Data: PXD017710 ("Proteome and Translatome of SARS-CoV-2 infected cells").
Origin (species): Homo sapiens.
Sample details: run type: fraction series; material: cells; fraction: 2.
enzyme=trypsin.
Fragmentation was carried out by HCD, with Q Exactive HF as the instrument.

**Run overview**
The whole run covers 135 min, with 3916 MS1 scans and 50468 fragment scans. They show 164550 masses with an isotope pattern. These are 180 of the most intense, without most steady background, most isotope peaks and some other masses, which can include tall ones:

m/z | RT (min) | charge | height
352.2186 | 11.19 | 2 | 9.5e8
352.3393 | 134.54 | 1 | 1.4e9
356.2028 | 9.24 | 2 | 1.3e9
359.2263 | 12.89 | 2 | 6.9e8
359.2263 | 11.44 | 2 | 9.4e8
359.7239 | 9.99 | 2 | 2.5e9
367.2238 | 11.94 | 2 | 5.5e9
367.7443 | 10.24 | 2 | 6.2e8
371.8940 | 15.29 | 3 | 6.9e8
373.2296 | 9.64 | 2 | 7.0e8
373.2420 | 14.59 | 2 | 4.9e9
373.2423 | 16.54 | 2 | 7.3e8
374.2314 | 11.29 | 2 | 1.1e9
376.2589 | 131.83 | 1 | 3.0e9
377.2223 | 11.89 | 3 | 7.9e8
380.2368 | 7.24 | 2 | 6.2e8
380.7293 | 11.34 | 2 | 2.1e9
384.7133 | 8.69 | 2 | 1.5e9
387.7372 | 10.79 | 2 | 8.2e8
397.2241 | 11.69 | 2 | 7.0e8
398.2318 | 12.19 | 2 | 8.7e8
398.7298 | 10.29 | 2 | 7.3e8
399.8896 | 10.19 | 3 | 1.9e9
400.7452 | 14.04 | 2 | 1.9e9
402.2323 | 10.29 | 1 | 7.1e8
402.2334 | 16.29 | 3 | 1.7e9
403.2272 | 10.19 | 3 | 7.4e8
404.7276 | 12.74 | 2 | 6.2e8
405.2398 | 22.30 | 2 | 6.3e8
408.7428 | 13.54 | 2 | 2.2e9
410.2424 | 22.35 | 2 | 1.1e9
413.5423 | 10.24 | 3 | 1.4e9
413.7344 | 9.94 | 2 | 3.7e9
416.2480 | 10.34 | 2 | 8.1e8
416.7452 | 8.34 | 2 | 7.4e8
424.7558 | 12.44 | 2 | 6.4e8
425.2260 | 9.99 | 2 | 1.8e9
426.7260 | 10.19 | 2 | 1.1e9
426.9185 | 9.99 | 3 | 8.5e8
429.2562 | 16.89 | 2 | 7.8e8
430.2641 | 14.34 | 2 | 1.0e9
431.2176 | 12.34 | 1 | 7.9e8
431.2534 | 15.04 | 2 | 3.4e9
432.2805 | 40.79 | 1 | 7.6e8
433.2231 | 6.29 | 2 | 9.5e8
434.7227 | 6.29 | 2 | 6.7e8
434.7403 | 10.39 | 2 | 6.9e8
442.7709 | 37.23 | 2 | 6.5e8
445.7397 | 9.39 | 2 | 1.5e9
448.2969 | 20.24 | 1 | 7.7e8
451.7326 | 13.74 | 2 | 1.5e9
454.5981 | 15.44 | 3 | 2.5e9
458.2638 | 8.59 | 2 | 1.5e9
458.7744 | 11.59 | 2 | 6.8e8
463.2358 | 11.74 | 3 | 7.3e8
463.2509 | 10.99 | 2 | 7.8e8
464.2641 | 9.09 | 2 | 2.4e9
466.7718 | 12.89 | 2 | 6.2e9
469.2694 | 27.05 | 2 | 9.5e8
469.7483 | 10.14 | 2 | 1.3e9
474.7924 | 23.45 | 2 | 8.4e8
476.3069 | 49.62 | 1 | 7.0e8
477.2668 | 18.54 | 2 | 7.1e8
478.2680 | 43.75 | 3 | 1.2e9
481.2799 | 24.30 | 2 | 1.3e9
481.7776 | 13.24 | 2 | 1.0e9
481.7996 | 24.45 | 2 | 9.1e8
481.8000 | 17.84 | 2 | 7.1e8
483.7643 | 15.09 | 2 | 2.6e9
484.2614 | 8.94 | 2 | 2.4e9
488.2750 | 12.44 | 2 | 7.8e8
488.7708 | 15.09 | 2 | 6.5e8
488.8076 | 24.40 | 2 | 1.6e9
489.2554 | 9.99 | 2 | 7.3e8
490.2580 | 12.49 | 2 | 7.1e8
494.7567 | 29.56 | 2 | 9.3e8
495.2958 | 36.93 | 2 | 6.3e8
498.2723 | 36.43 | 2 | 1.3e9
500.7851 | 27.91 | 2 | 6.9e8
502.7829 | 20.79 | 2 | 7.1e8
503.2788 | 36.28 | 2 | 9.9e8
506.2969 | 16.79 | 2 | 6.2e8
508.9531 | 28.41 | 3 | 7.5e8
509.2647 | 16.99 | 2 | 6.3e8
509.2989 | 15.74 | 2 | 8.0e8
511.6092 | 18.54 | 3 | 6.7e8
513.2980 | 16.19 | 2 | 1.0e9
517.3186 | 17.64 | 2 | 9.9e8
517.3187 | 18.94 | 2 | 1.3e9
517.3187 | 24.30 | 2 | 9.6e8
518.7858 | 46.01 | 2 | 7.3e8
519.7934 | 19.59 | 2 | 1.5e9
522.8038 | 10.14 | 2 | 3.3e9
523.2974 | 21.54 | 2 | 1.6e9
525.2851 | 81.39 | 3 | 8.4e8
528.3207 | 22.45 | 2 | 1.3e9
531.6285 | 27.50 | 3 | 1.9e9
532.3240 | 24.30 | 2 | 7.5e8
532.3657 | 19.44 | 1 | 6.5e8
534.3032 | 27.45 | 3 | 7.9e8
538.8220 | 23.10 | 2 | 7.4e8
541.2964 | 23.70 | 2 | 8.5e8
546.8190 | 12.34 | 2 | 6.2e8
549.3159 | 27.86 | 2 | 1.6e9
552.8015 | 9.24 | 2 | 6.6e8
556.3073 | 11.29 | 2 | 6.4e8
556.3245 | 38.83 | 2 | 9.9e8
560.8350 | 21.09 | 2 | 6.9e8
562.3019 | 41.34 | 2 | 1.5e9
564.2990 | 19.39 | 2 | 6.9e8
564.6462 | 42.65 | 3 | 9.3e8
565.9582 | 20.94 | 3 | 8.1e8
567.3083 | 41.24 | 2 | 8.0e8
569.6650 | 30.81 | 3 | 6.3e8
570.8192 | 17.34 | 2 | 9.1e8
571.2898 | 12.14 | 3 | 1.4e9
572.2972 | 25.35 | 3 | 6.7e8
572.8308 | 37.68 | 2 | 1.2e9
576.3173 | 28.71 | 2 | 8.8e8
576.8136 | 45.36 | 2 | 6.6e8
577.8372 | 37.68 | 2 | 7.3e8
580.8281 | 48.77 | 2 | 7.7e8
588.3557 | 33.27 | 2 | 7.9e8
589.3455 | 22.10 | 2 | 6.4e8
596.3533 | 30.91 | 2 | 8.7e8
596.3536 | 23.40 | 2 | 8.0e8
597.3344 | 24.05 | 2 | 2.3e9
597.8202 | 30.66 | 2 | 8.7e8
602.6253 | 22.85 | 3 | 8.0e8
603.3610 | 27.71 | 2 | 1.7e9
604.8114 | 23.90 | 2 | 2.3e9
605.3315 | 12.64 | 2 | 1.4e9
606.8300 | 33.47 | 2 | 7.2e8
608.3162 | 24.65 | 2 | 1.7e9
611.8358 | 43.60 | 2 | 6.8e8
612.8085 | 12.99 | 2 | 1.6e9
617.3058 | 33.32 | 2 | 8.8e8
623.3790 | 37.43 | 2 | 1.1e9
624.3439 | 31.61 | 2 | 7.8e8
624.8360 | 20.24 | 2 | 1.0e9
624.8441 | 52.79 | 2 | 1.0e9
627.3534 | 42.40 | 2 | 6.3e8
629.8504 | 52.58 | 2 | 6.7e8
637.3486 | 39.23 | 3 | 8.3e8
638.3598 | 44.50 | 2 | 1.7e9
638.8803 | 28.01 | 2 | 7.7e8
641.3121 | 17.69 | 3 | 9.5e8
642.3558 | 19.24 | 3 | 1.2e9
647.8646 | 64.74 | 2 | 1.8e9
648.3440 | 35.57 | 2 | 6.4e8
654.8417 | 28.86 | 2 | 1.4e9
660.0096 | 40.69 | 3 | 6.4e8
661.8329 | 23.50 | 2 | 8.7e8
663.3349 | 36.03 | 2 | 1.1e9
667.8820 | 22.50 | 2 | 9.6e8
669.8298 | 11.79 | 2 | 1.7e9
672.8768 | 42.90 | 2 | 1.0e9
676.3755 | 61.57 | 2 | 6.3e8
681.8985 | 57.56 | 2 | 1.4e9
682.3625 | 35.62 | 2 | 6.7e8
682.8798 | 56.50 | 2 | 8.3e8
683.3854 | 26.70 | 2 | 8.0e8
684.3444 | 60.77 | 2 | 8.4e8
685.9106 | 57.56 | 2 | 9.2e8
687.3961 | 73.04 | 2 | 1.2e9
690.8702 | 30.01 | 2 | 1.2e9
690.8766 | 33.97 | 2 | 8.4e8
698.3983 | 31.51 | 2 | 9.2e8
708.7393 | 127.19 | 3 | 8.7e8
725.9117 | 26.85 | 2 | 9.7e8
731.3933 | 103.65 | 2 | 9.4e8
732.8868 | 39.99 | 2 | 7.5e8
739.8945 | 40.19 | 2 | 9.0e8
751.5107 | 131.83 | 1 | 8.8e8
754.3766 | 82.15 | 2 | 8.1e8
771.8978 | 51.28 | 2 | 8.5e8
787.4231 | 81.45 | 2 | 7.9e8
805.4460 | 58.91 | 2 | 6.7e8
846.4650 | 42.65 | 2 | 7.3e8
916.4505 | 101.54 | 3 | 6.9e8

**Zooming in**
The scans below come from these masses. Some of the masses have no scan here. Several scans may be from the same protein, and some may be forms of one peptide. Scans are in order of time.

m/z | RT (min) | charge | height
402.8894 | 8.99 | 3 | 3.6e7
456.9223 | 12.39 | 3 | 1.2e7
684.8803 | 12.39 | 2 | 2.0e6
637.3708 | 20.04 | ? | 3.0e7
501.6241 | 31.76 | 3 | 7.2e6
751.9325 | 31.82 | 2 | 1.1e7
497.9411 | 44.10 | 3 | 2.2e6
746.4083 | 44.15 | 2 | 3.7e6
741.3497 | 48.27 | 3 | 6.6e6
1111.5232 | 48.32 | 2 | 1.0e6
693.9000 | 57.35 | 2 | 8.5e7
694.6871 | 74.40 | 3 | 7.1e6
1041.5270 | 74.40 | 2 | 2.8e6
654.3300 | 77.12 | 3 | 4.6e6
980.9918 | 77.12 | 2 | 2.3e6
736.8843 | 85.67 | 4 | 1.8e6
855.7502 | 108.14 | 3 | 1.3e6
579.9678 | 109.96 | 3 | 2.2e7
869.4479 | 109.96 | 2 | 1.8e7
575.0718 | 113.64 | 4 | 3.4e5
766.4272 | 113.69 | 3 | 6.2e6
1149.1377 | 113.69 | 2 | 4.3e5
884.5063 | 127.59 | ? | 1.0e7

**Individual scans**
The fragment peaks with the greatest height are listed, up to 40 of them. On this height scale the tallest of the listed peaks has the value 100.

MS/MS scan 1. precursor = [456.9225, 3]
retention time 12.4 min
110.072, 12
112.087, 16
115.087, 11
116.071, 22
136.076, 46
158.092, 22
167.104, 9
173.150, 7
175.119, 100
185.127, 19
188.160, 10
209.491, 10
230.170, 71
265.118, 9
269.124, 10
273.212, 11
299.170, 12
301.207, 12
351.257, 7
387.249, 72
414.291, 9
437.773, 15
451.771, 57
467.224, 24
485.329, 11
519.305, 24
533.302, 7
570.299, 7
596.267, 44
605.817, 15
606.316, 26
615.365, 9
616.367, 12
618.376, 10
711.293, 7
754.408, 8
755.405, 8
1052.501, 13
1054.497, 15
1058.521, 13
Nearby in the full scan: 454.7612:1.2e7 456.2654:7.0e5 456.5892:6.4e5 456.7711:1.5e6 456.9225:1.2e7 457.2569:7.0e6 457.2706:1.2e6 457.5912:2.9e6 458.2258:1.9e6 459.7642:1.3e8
Top hit: [TMT6plex]-AK[TMT6plex]DEYER (confidence 99%)
From: mRNA-decapping enzyme 1A (DCP1A, Q9NPI6)
Assigned peaks: 175.119 = y1, 467.224 = y3, 596.267 = y4, 711.293 = y5, 301.207 = b1, 387.249 = b3^2, 451.771 = b4^2, 533.302 = b5^2, 158.092 = y1-NH3, 273.212 = a1, 112.087 = immonium R-NH3, 136.076 = immonium Y, 230.170 = intact tag

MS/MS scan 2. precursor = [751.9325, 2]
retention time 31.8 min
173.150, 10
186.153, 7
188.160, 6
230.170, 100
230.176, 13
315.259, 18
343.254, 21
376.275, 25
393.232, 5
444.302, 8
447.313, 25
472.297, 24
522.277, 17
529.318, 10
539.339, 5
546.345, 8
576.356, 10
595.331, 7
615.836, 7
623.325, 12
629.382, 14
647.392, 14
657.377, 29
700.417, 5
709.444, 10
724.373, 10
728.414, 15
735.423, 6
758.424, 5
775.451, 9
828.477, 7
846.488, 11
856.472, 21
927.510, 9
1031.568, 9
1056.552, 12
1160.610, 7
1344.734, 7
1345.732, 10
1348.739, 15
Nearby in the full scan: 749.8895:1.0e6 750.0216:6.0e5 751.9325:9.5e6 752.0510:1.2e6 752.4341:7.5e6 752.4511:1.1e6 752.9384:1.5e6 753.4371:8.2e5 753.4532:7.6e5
Top hit: [TMT6plex]-LEGQAQAEAK[TMT6plex] (confidence 99%)
From: Pescadillo homolog (PES1, O00541)
Assigned peaks: 376.275 = y1, 447.313 = y2, 576.356 = y3, 647.392 = y4, 775.451 = y5, 846.488 = y6, 1031.568 = y8, 1160.610 = y9, 343.254 = b1, 472.297 = b2, 529.318 = b3, 657.377 = b4, 728.414 = b5, 856.472 = b6, 927.510 = b7, 1056.552 = b8, 629.382 = y4-H2O, 758.424 = y5-NH3, 828.477 = y6-H2O, 315.259 = a1, 444.302 = a2, 700.417 = a5, 230.170 = intact tag

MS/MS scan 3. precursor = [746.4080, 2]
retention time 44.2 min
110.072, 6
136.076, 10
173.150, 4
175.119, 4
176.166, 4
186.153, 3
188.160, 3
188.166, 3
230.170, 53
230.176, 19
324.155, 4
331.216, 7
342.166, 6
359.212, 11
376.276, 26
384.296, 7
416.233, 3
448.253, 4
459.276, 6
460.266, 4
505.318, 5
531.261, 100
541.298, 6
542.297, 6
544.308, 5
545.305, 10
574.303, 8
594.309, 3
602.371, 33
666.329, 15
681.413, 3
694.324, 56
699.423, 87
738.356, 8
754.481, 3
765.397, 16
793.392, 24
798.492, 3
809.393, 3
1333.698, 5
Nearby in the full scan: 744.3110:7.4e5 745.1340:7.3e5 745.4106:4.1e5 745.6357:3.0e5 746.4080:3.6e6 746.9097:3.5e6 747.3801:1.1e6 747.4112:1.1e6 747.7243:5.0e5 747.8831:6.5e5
Top hit: [TMT6plex]-EGDYVPPEK[TMT6plex] (confidence 99%)
From: Pescadillo homolog (PES1, O00541)
Assigned peaks: 376.276 = y1, 505.318 = y2, 602.371 = y3, 699.423 = y4, 798.492 = y5, 359.212 = b1, 416.233 = b2, 531.261 = b3, 694.324 = b4, 793.392 = b5, 681.413 = y4-H2O, 331.216 = a1, 666.329 = a4, 765.397 = a5, 324.155 = int. PPE, 136.076 = immonium Y, 230.170 = intact tag

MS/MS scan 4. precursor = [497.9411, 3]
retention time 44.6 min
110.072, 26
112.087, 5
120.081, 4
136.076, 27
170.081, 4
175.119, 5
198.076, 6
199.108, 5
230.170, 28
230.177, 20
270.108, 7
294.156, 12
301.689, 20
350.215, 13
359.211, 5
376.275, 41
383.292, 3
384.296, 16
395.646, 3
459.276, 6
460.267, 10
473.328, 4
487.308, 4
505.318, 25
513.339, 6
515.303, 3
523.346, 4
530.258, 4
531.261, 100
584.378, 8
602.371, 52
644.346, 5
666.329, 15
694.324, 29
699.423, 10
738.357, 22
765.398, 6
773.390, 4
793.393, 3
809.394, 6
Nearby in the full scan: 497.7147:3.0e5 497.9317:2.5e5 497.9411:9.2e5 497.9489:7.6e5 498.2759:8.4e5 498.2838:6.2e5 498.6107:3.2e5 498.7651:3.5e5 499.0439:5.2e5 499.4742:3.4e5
The same neutral mass as scan 3, at another charge and at about the same time. Recurring here: that scan's b1, b3, b4, b5, y1, y2, y3 and y4.
Top hit: [TMT6plex]-EGDYVPPEK[TMT6plex] (confidence 99%)
From: Pescadillo homolog (PES1, O00541)
Assigned peaks: 376.275 = y1, 505.318 = y2, 602.371 = y3, 301.689 = y3^2, 699.423 = y4, 350.215 = y4^2, 359.211 = b1, 531.261 = b3, 694.324 = b4, 793.393 = b5, 487.308 = y2-H2O, 666.329 = a4, 765.398 = a5, 136.076 = immonium Y, 230.170 = intact tag

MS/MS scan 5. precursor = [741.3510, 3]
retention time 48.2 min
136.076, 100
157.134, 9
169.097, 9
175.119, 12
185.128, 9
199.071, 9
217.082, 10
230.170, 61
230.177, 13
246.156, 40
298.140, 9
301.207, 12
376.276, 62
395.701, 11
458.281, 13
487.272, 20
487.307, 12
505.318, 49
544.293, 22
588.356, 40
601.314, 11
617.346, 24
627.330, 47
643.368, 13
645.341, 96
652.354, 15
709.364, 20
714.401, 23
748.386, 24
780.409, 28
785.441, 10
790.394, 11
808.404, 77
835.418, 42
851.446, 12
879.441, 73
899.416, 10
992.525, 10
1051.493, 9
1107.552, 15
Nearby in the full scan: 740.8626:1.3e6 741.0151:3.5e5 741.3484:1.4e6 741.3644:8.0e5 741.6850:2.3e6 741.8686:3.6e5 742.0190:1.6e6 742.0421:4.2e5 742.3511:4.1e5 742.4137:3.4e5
Top hit: [TMT6plex]-AGEGTYALDSESC[Carbamidomethyl]M[Oxidation]EK[TMT6plex] (confidence 99%)
From: Pescadillo homolog (PES1, O00541)
Assigned peaks: 376.276 = y1, 505.318 = y2, 652.354 = y3, 899.416 = y5, 301.207 = b1, 487.272 = b3, 544.293 = b4, 645.341 = b5, 808.404 = b6, 879.441 = b7, 992.525 = b8, 1107.552 = b9, 487.307 = y2-H2O, 588.356 = y3-CH4SO, 748.386 = y4-CH4SO, 835.418 = y5-CH4SO, 1051.493 = y7-CH4SO, 627.330 = b5-H2O, 790.394 = b6-H2O, 617.346 = a5, 780.409 = a6, 851.446 = a7, 157.134 = int. AL-CO, 185.128 = int. AL, 199.071 = int. SE-H2O, 217.082 = int. SE, 136.076 = immonium Y, 230.170 = intact tag

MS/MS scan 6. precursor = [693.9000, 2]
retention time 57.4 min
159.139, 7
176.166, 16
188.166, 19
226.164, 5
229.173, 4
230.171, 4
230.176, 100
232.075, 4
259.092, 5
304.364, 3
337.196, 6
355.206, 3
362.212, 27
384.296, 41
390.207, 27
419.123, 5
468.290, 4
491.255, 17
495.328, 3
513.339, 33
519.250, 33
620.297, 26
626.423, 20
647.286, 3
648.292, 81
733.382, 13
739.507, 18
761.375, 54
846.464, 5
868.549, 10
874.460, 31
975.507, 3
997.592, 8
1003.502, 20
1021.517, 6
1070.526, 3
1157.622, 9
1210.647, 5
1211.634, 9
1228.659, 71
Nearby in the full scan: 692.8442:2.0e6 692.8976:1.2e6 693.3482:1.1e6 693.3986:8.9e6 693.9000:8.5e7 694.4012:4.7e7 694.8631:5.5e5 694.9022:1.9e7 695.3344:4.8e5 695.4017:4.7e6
Top hit: [TMT6plex]-C[Carbamidomethyl]EEILHK[TMT6plex] (confidence 90%)
From: Tyrosine-protein kinase BAZ1B (BAZ1B, Q9UIG0)
Assigned peaks: 513.339 = y2, 626.423 = y3, 739.507 = y4, 868.549 = y5, 997.592 = y6, 390.207 = b1, 519.250 = b2, 648.292 = b3, 761.375 = b4, 874.460 = b5, 495.328 = y2-H2O, 362.212 = a1, 491.255 = a2, 620.297 = a3, 733.382 = a4, 846.464 = a5, 259.092 = int. EE, 230.171 = intact tag

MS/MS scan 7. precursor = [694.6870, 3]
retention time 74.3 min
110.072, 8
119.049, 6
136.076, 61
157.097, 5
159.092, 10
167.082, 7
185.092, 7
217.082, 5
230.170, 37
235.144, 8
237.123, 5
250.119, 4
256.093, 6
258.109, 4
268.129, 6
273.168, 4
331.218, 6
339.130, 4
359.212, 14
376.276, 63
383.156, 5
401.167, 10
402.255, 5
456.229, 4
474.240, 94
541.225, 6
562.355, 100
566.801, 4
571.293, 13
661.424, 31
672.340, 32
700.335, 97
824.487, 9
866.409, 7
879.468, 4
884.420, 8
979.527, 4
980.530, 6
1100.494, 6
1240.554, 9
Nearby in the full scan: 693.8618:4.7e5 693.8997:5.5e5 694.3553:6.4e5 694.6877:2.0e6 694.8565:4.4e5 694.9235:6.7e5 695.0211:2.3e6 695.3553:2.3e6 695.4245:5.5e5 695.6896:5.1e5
Top hit: [TMT6plex]-EDPEPSTDGTYVWK[TMT6plex] (confidence 99%)
From: Prenylcysteine oxidase 1 (PCYOX1, Q9UHG3)
Assigned peaks: 376.276 = y1, 562.355 = y2, 661.424 = y3, 331.218 = y3^2, 824.487 = y4, 359.212 = b1, 474.240 = b2, 571.293 = b3, 700.335 = b4, 884.420 = b6, 1100.494 = b8, 273.168 = y2-NH3^2, 456.229 = b2-H2O, 866.409 = b6-H2O, 1240.554 = b10-H2O, 672.340 = a4, 157.097 = int. PS-CO, 167.082 = int. PS-H2O, 185.092 = int. PS, 217.082 = int. TD, 401.167 = int. PSTD, 136.076 = immonium Y, 159.092 = immonium W, 230.170 = intact tag

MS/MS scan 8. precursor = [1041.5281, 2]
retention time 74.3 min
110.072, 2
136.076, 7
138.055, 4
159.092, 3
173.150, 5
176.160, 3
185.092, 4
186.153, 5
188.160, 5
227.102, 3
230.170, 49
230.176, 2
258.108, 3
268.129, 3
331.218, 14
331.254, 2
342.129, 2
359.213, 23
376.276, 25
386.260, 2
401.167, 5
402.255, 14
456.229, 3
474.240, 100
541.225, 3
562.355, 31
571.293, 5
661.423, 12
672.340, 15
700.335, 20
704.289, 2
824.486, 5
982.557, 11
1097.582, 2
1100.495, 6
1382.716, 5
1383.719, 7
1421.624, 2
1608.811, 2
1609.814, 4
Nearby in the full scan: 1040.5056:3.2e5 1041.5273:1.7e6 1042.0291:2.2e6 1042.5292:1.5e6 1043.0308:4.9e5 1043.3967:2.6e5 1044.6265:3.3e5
The same neutral mass as scan 7, in a different charge state and at about the same time. Shared peaks include scan 7's b2, b3, b4, b8, y1, y2, y3 and y4.
Top hit: [TMT6plex]-EDPEPSTDGTYVWK[TMT6plex] (confidence 99%)
From: Prenylcysteine oxidase 1 (PCYOX1, Q9UHG3)
Assigned peaks: 376.276 = y1, 562.355 = y2, 661.423 = y3, 824.486 = y4, 982.557 = y6, 1097.582 = y7, 1382.716 = y10, 1608.811 = y12, 359.213 = b1, 474.240 = b2, 571.293 = b3, 700.335 = b4, 1100.495 = b8, 1421.624 = b11, 456.229 = b2-H2O, 331.218 = a1, 672.340 = a4, 185.092 = int. PS, 227.102 = int. PE, 342.129 = int. DPE, 401.167 = int. PSTD, 136.076 = immonium Y, 159.092 = immonium W, 230.170 = intact tag, 1383.719 = y10+i

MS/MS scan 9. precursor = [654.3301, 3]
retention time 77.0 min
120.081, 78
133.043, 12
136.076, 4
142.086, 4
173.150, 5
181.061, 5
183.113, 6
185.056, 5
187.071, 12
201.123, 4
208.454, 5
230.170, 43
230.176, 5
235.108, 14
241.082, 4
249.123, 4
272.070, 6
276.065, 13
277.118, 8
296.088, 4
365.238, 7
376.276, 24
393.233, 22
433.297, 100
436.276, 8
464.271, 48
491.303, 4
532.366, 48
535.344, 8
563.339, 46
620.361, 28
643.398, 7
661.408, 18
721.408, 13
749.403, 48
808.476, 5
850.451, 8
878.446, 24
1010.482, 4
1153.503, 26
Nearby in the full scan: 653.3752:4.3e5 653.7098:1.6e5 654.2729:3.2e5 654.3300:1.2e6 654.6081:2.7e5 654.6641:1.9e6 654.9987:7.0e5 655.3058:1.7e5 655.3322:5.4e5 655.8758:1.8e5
Top hit: [TMT6plex]-YAVGEEC[Carbamidomethyl]DFEVGK[TMT6plex] (confidence 99%)
From: Tyrosine-protein kinase BAZ1B (BAZ1B, Q9UIG0)
Assigned peaks: 376.276 = y1, 433.297 = y2, 532.366 = y3, 661.408 = y4, 808.476 = y5, 393.233 = b1, 464.271 = b2, 563.339 = b3, 620.361 = b4, 749.403 = b5, 878.446 = b6, 1153.503 = b8, 643.398 = y4-H2O, 365.238 = a1, 436.276 = a2, 535.344 = a3, 721.408 = a5, 850.451 = a6, 187.071 = int. GE, 249.123 = int. FE-CO, 276.065 = int. C[Carbamidomethyl]D, 277.118 = int. FE, 120.081 = immonium F, 133.043 = immonium C(cam), 136.076 = immonium Y, 230.170 = intact tag

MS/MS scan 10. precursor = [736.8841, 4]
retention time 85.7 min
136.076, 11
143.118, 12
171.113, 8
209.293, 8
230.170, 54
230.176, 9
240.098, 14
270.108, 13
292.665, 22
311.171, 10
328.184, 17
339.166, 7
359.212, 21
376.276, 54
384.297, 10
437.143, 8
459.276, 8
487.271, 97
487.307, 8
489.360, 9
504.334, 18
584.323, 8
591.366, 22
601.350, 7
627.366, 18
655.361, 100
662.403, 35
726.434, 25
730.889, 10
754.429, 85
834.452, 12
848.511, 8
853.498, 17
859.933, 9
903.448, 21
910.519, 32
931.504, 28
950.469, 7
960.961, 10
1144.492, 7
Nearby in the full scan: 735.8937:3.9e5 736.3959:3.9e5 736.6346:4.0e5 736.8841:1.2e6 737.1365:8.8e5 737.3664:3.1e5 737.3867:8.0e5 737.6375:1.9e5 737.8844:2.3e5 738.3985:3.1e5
Top hit: [TMT6plex]-EQPAVVGLDSEEMERLPGDASQK[TMT6plex] selected as M+1 (confidence 99%)
From: mRNA-decapping enzyme 1A (DCP1A, Q9NPI6)
Assigned peaks: 376.276 = y1, 504.334 = y2, 591.366 = y3, 662.403 = y4, 834.452 = y6, 931.504 = y7, 730.889 = y11^2, 859.933 = y13^2, 903.448 = y14^2, 960.961 = y15^2, 359.212 = b1, 487.271 = b2, 584.323 = b3, 655.361 = b4, 754.429 = b5, 853.498 = b6, 910.519 = b7, 950.469 = b15^2, 487.307 = y2-NH3, 459.276 = a2, 627.366 = a4, 726.434 = a5, 143.118 = int. AV-CO, 171.113 = int. AV, 270.108 = int. PGD, 230.170 = intact tag

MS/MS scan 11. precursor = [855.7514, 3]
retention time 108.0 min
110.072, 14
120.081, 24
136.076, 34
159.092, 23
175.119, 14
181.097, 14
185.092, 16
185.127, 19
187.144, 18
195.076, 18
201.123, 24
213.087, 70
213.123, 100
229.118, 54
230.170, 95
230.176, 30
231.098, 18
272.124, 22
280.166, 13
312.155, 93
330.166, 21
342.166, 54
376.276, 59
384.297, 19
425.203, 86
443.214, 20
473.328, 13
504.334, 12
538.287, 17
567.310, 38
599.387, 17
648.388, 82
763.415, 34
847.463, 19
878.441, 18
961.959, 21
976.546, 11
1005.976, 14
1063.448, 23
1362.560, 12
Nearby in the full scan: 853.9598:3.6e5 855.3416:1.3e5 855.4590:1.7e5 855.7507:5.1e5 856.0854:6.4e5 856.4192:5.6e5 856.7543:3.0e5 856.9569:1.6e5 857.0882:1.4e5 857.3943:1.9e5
Top hit: [Acetyl]-AVETLSPDWEFDRVDDGSQK[TMT6plex] (confidence 99%)
From: WASH complex subunit 4 (WASHC4, Q2M389)
Assigned peaks: 376.276 = y1, 504.334 = y2, 648.388 = y4, 763.415 = y5, 878.441 = y6, 567.310 = y8^2, 961.959 = y14^2, 213.123 = b2, 342.166 = b3, 443.214 = b4, 425.203 = b4-H2O, 538.287 = b5-H2O, 185.127 = a2, 185.092 = int. SP, 201.123 = int. LS, 213.087 = int. PD, 229.118 = int. VE, 231.098 = int. ET, 312.155 = int. VET-H2O, 330.166 = int. VET, 120.081 = immonium F, 159.092 = immonium W, 230.170 = intact tag

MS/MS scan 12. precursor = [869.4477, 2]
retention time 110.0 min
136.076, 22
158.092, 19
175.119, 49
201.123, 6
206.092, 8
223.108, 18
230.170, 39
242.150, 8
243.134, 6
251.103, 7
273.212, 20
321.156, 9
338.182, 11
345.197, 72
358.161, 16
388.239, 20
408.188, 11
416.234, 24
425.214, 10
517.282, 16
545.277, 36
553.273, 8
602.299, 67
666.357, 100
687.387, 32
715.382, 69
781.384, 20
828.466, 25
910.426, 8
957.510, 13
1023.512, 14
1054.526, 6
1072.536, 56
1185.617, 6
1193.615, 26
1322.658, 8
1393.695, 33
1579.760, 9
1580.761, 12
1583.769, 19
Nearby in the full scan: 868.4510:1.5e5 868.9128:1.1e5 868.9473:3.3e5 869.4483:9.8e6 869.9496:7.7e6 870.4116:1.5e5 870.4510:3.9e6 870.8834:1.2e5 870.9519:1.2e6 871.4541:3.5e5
Top hit: [TMT6plex]-DAEGILEDLQSYR (confidence 99%)
From: CYFIP-related Rac1 interactor B (CYRIB, Q9NUQ9)
Assigned peaks: 175.119 = y1, 338.182 = y2, 425.214 = y3, 553.273 = y4, 666.357 = y5, 781.384 = y6, 910.426 = y7, 1023.512 = y8, 1193.615 = y10, 1322.658 = y11, 1393.695 = y12, 345.197 = b1, 416.234 = b2, 545.277 = b3, 602.299 = b4, 715.382 = b5, 828.466 = b6, 957.510 = b7, 1072.536 = b8, 1185.617 = b9, 158.092 = y1-NH3, 321.156 = y2-NH3, 408.188 = y3-NH3, 1054.526 = b8-H2O, 388.239 = a2, 517.282 = a3, 687.387 = a5, 223.108 = int. SY-CO, 242.150 = int. LQ, 243.134 = int. LE, 251.103 = int. SY, 358.161 = int. LED, 136.076 = immonium Y, 230.170 = intact tag

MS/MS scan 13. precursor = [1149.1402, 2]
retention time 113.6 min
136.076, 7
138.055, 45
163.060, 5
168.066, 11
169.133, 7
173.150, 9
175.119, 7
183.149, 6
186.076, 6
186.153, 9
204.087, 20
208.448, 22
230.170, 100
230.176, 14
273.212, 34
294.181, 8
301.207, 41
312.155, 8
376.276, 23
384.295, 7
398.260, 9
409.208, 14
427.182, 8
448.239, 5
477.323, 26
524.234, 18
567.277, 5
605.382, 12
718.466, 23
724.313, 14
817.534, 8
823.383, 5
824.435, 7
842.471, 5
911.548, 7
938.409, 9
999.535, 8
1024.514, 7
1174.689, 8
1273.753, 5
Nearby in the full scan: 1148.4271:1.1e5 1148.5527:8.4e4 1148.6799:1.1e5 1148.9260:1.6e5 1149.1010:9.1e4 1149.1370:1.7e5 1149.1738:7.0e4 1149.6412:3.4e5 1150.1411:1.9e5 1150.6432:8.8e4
Top hit: [TMT6plex]-APPVDDAEVDELVLQTK[TMT6plex] (confidence 99%)
From: Tyrosine-protein kinase BAZ1B (BAZ1B, Q9UIG0)
Assigned peaks: 376.276 = y1, 477.323 = y2, 605.382 = y3, 718.466 = y4, 817.534 = y5, 1174.689 = y8, 1273.753 = y9, 301.207 = b1, 398.260 = b2, 824.435 = b6, 1024.514 = b8, 273.212 = a1, 294.181 = int. PPV, 312.155 = int. PVD, 409.208 = int. PPVD, 427.182 = int. PVDD, 524.234 = int. PPVDD, 230.170 = intact tag

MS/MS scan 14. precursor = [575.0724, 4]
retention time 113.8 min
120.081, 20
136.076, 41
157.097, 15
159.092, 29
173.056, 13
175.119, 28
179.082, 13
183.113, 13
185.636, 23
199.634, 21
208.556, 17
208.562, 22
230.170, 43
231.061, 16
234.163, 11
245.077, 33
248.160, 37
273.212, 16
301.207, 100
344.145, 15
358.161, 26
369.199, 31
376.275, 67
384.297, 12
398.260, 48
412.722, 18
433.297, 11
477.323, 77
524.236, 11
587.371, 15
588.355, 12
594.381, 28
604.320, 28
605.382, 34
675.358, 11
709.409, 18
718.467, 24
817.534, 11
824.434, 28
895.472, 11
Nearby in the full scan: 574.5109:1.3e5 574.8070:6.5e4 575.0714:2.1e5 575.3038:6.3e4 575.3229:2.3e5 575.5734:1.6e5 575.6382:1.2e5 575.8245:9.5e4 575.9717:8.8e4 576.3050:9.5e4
The same neutral mass as scan 13, at another charge and at about the same time. Recurring here: that scan's b1, b2, b6, y1, y2, y3, y4 and y5.
Top hit: [TMT6plex]-APPVDDAEVDELVLQTK[TMT6plex] (confidence 99%)
From: Tyrosine-protein kinase BAZ1B (BAZ1B, Q9UIG0)
Assigned peaks: 376.275 = y1, 477.323 = y2, 605.382 = y3, 718.467 = y4, 817.534 = y5, 301.207 = b1, 398.260 = b2, 594.381 = b4, 709.409 = b5, 824.434 = b6, 895.472 = b7, 587.371 = y3-H2O, 588.355 = y3-NH3, 273.212 = a1, 231.061 = int. DD, 245.077 = int. DE, 344.145 = int. EVD, 358.161 = int. DEL, 524.236 = int. PPVDD, 230.170 = intact tag

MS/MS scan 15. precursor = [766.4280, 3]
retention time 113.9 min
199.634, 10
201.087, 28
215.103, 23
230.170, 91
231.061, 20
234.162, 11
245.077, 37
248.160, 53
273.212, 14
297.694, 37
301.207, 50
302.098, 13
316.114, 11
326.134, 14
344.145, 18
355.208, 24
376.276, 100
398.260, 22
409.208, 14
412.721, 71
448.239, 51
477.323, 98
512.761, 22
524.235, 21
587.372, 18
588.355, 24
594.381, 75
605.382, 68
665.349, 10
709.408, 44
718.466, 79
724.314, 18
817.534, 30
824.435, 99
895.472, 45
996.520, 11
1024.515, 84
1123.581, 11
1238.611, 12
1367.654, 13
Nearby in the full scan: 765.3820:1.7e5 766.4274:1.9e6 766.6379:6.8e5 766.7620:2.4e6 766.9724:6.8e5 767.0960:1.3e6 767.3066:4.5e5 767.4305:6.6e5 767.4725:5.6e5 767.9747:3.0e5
Same neutral mass as scan 14, in a different charge state and at about the same time. The peaks in common include scan 14's b5, b6, b7, y1, y2, y3, y4 and y5.
Top hit: [TMT6plex]-APPVDDAEVDELVLQTK[TMT6plex] (confidence 99%)
From: Tyrosine-protein kinase BAZ1B (BAZ1B, Q9UIG0)
Assigned peaks: 376.276 = y1, 477.323 = y2, 605.382 = y3, 718.466 = y4, 817.534 = y5, 301.207 = b1, 398.260 = b2, 594.381 = b4, 709.408 = b5, 824.435 = b6, 895.472 = b7, 1024.515 = b8, 1123.581 = b9, 1238.611 = b10, 1367.654 = b11, 587.372 = y3-H2O, 588.355 = y3-NH3, 273.212 = a1, 996.520 = a8, 201.087 = int. AE, 215.103 = int. VD, 231.061 = int. DD, 245.077 = int. DE, 302.098 = int. DDA, 316.114 = int. DAE, 326.134 = int. EVD-H2O, 344.145 = int. EVD, 409.208 = int. PPVD, 524.235 = int. PPVDD, 230.170 = intact tag

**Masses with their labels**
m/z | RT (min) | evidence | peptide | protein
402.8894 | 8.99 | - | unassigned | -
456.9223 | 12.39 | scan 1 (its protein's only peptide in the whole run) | [TMT6plex]-AK[TMT6plex]DEYER | DCP1A (rests on one peptide)
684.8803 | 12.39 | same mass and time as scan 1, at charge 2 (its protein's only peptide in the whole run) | [TMT6plex]-AK[TMT6plex]DEYER | DCP1A (rests on one peptide)
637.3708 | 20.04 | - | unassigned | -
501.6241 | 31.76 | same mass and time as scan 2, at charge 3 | [TMT6plex]-LEGQAQAEAK[TMT6plex] | PES1
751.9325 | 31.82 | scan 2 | [TMT6plex]-LEGQAQAEAK[TMT6plex] | PES1
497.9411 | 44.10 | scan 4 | [TMT6plex]-EGDYVPPEK[TMT6plex] | PES1
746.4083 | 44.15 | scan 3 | [TMT6plex]-EGDYVPPEK[TMT6plex] | PES1
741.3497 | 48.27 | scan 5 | [TMT6plex]-AGEGTYALDSESC[Carbamidomethyl]M[Oxidation]EK[TMT6plex] | PES1
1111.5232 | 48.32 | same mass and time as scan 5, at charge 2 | [TMT6plex]-AGEGTYALDSESC[Carbamidomethyl]M[Oxidation]EK[TMT6plex] | PES1
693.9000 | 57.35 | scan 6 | [TMT6plex]-C[Carbamidomethyl]EEILHK[TMT6plex] | BAZ1B
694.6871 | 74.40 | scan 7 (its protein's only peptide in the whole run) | [TMT6plex]-EDPEPSTDGTYVWK[TMT6plex] | PCYOX1 (rests on one peptide)
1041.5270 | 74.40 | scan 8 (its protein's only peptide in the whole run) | [TMT6plex]-EDPEPSTDGTYVWK[TMT6plex] | PCYOX1 (rests on one peptide)
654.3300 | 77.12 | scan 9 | [TMT6plex]-YAVGEEC[Carbamidomethyl]DFEVGK[TMT6plex] | BAZ1B
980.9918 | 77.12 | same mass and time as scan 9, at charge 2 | [TMT6plex]-YAVGEEC[Carbamidomethyl]DFEVGK[TMT6plex] | BAZ1B
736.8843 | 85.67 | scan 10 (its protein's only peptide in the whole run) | [TMT6plex]-EQPAVVGLDSEEMERLPGDASQK[TMT6plex] selected as M+1 | DCP1A (rests on one peptide)
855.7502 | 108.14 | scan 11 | [Acetyl]-AVETLSPDWEFDRVDDGSQK[TMT6plex] | WASHC4
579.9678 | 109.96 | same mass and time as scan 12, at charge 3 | [TMT6plex]-DAEGILEDLQSYR | CYRIB
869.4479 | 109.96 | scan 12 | [TMT6plex]-DAEGILEDLQSYR | CYRIB
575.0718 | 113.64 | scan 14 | [TMT6plex]-APPVDDAEVDELVLQTK[TMT6plex] | BAZ1B
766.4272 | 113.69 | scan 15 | [TMT6plex]-APPVDDAEVDELVLQTK[TMT6plex] | BAZ1B
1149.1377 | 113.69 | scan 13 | [TMT6plex]-APPVDDAEVDELVLQTK[TMT6plex] | BAZ1B
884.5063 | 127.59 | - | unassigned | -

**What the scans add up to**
- Scans 1 and 10: 2 peptides of mRNA-decapping enzyme 1A (DCP1A, Q9NPI6). These scans cover residues 164-170 and 230-252 of its 582 residues.
- Scans 2, 3, 4 and 5: 3 peptides of Pescadillo homolog (PES1, O00541). These scans cover residues 250-275 and 431-439 of its 588 residues.
- Scans 6, 9, 13, 14 and 15: 3 peptides of Tyrosine-protein kinase BAZ1B (BAZ1B, Q9UIG0). These scans cover residues 114-126, 1319-1335 and 1348-1354 of its 1483 residues.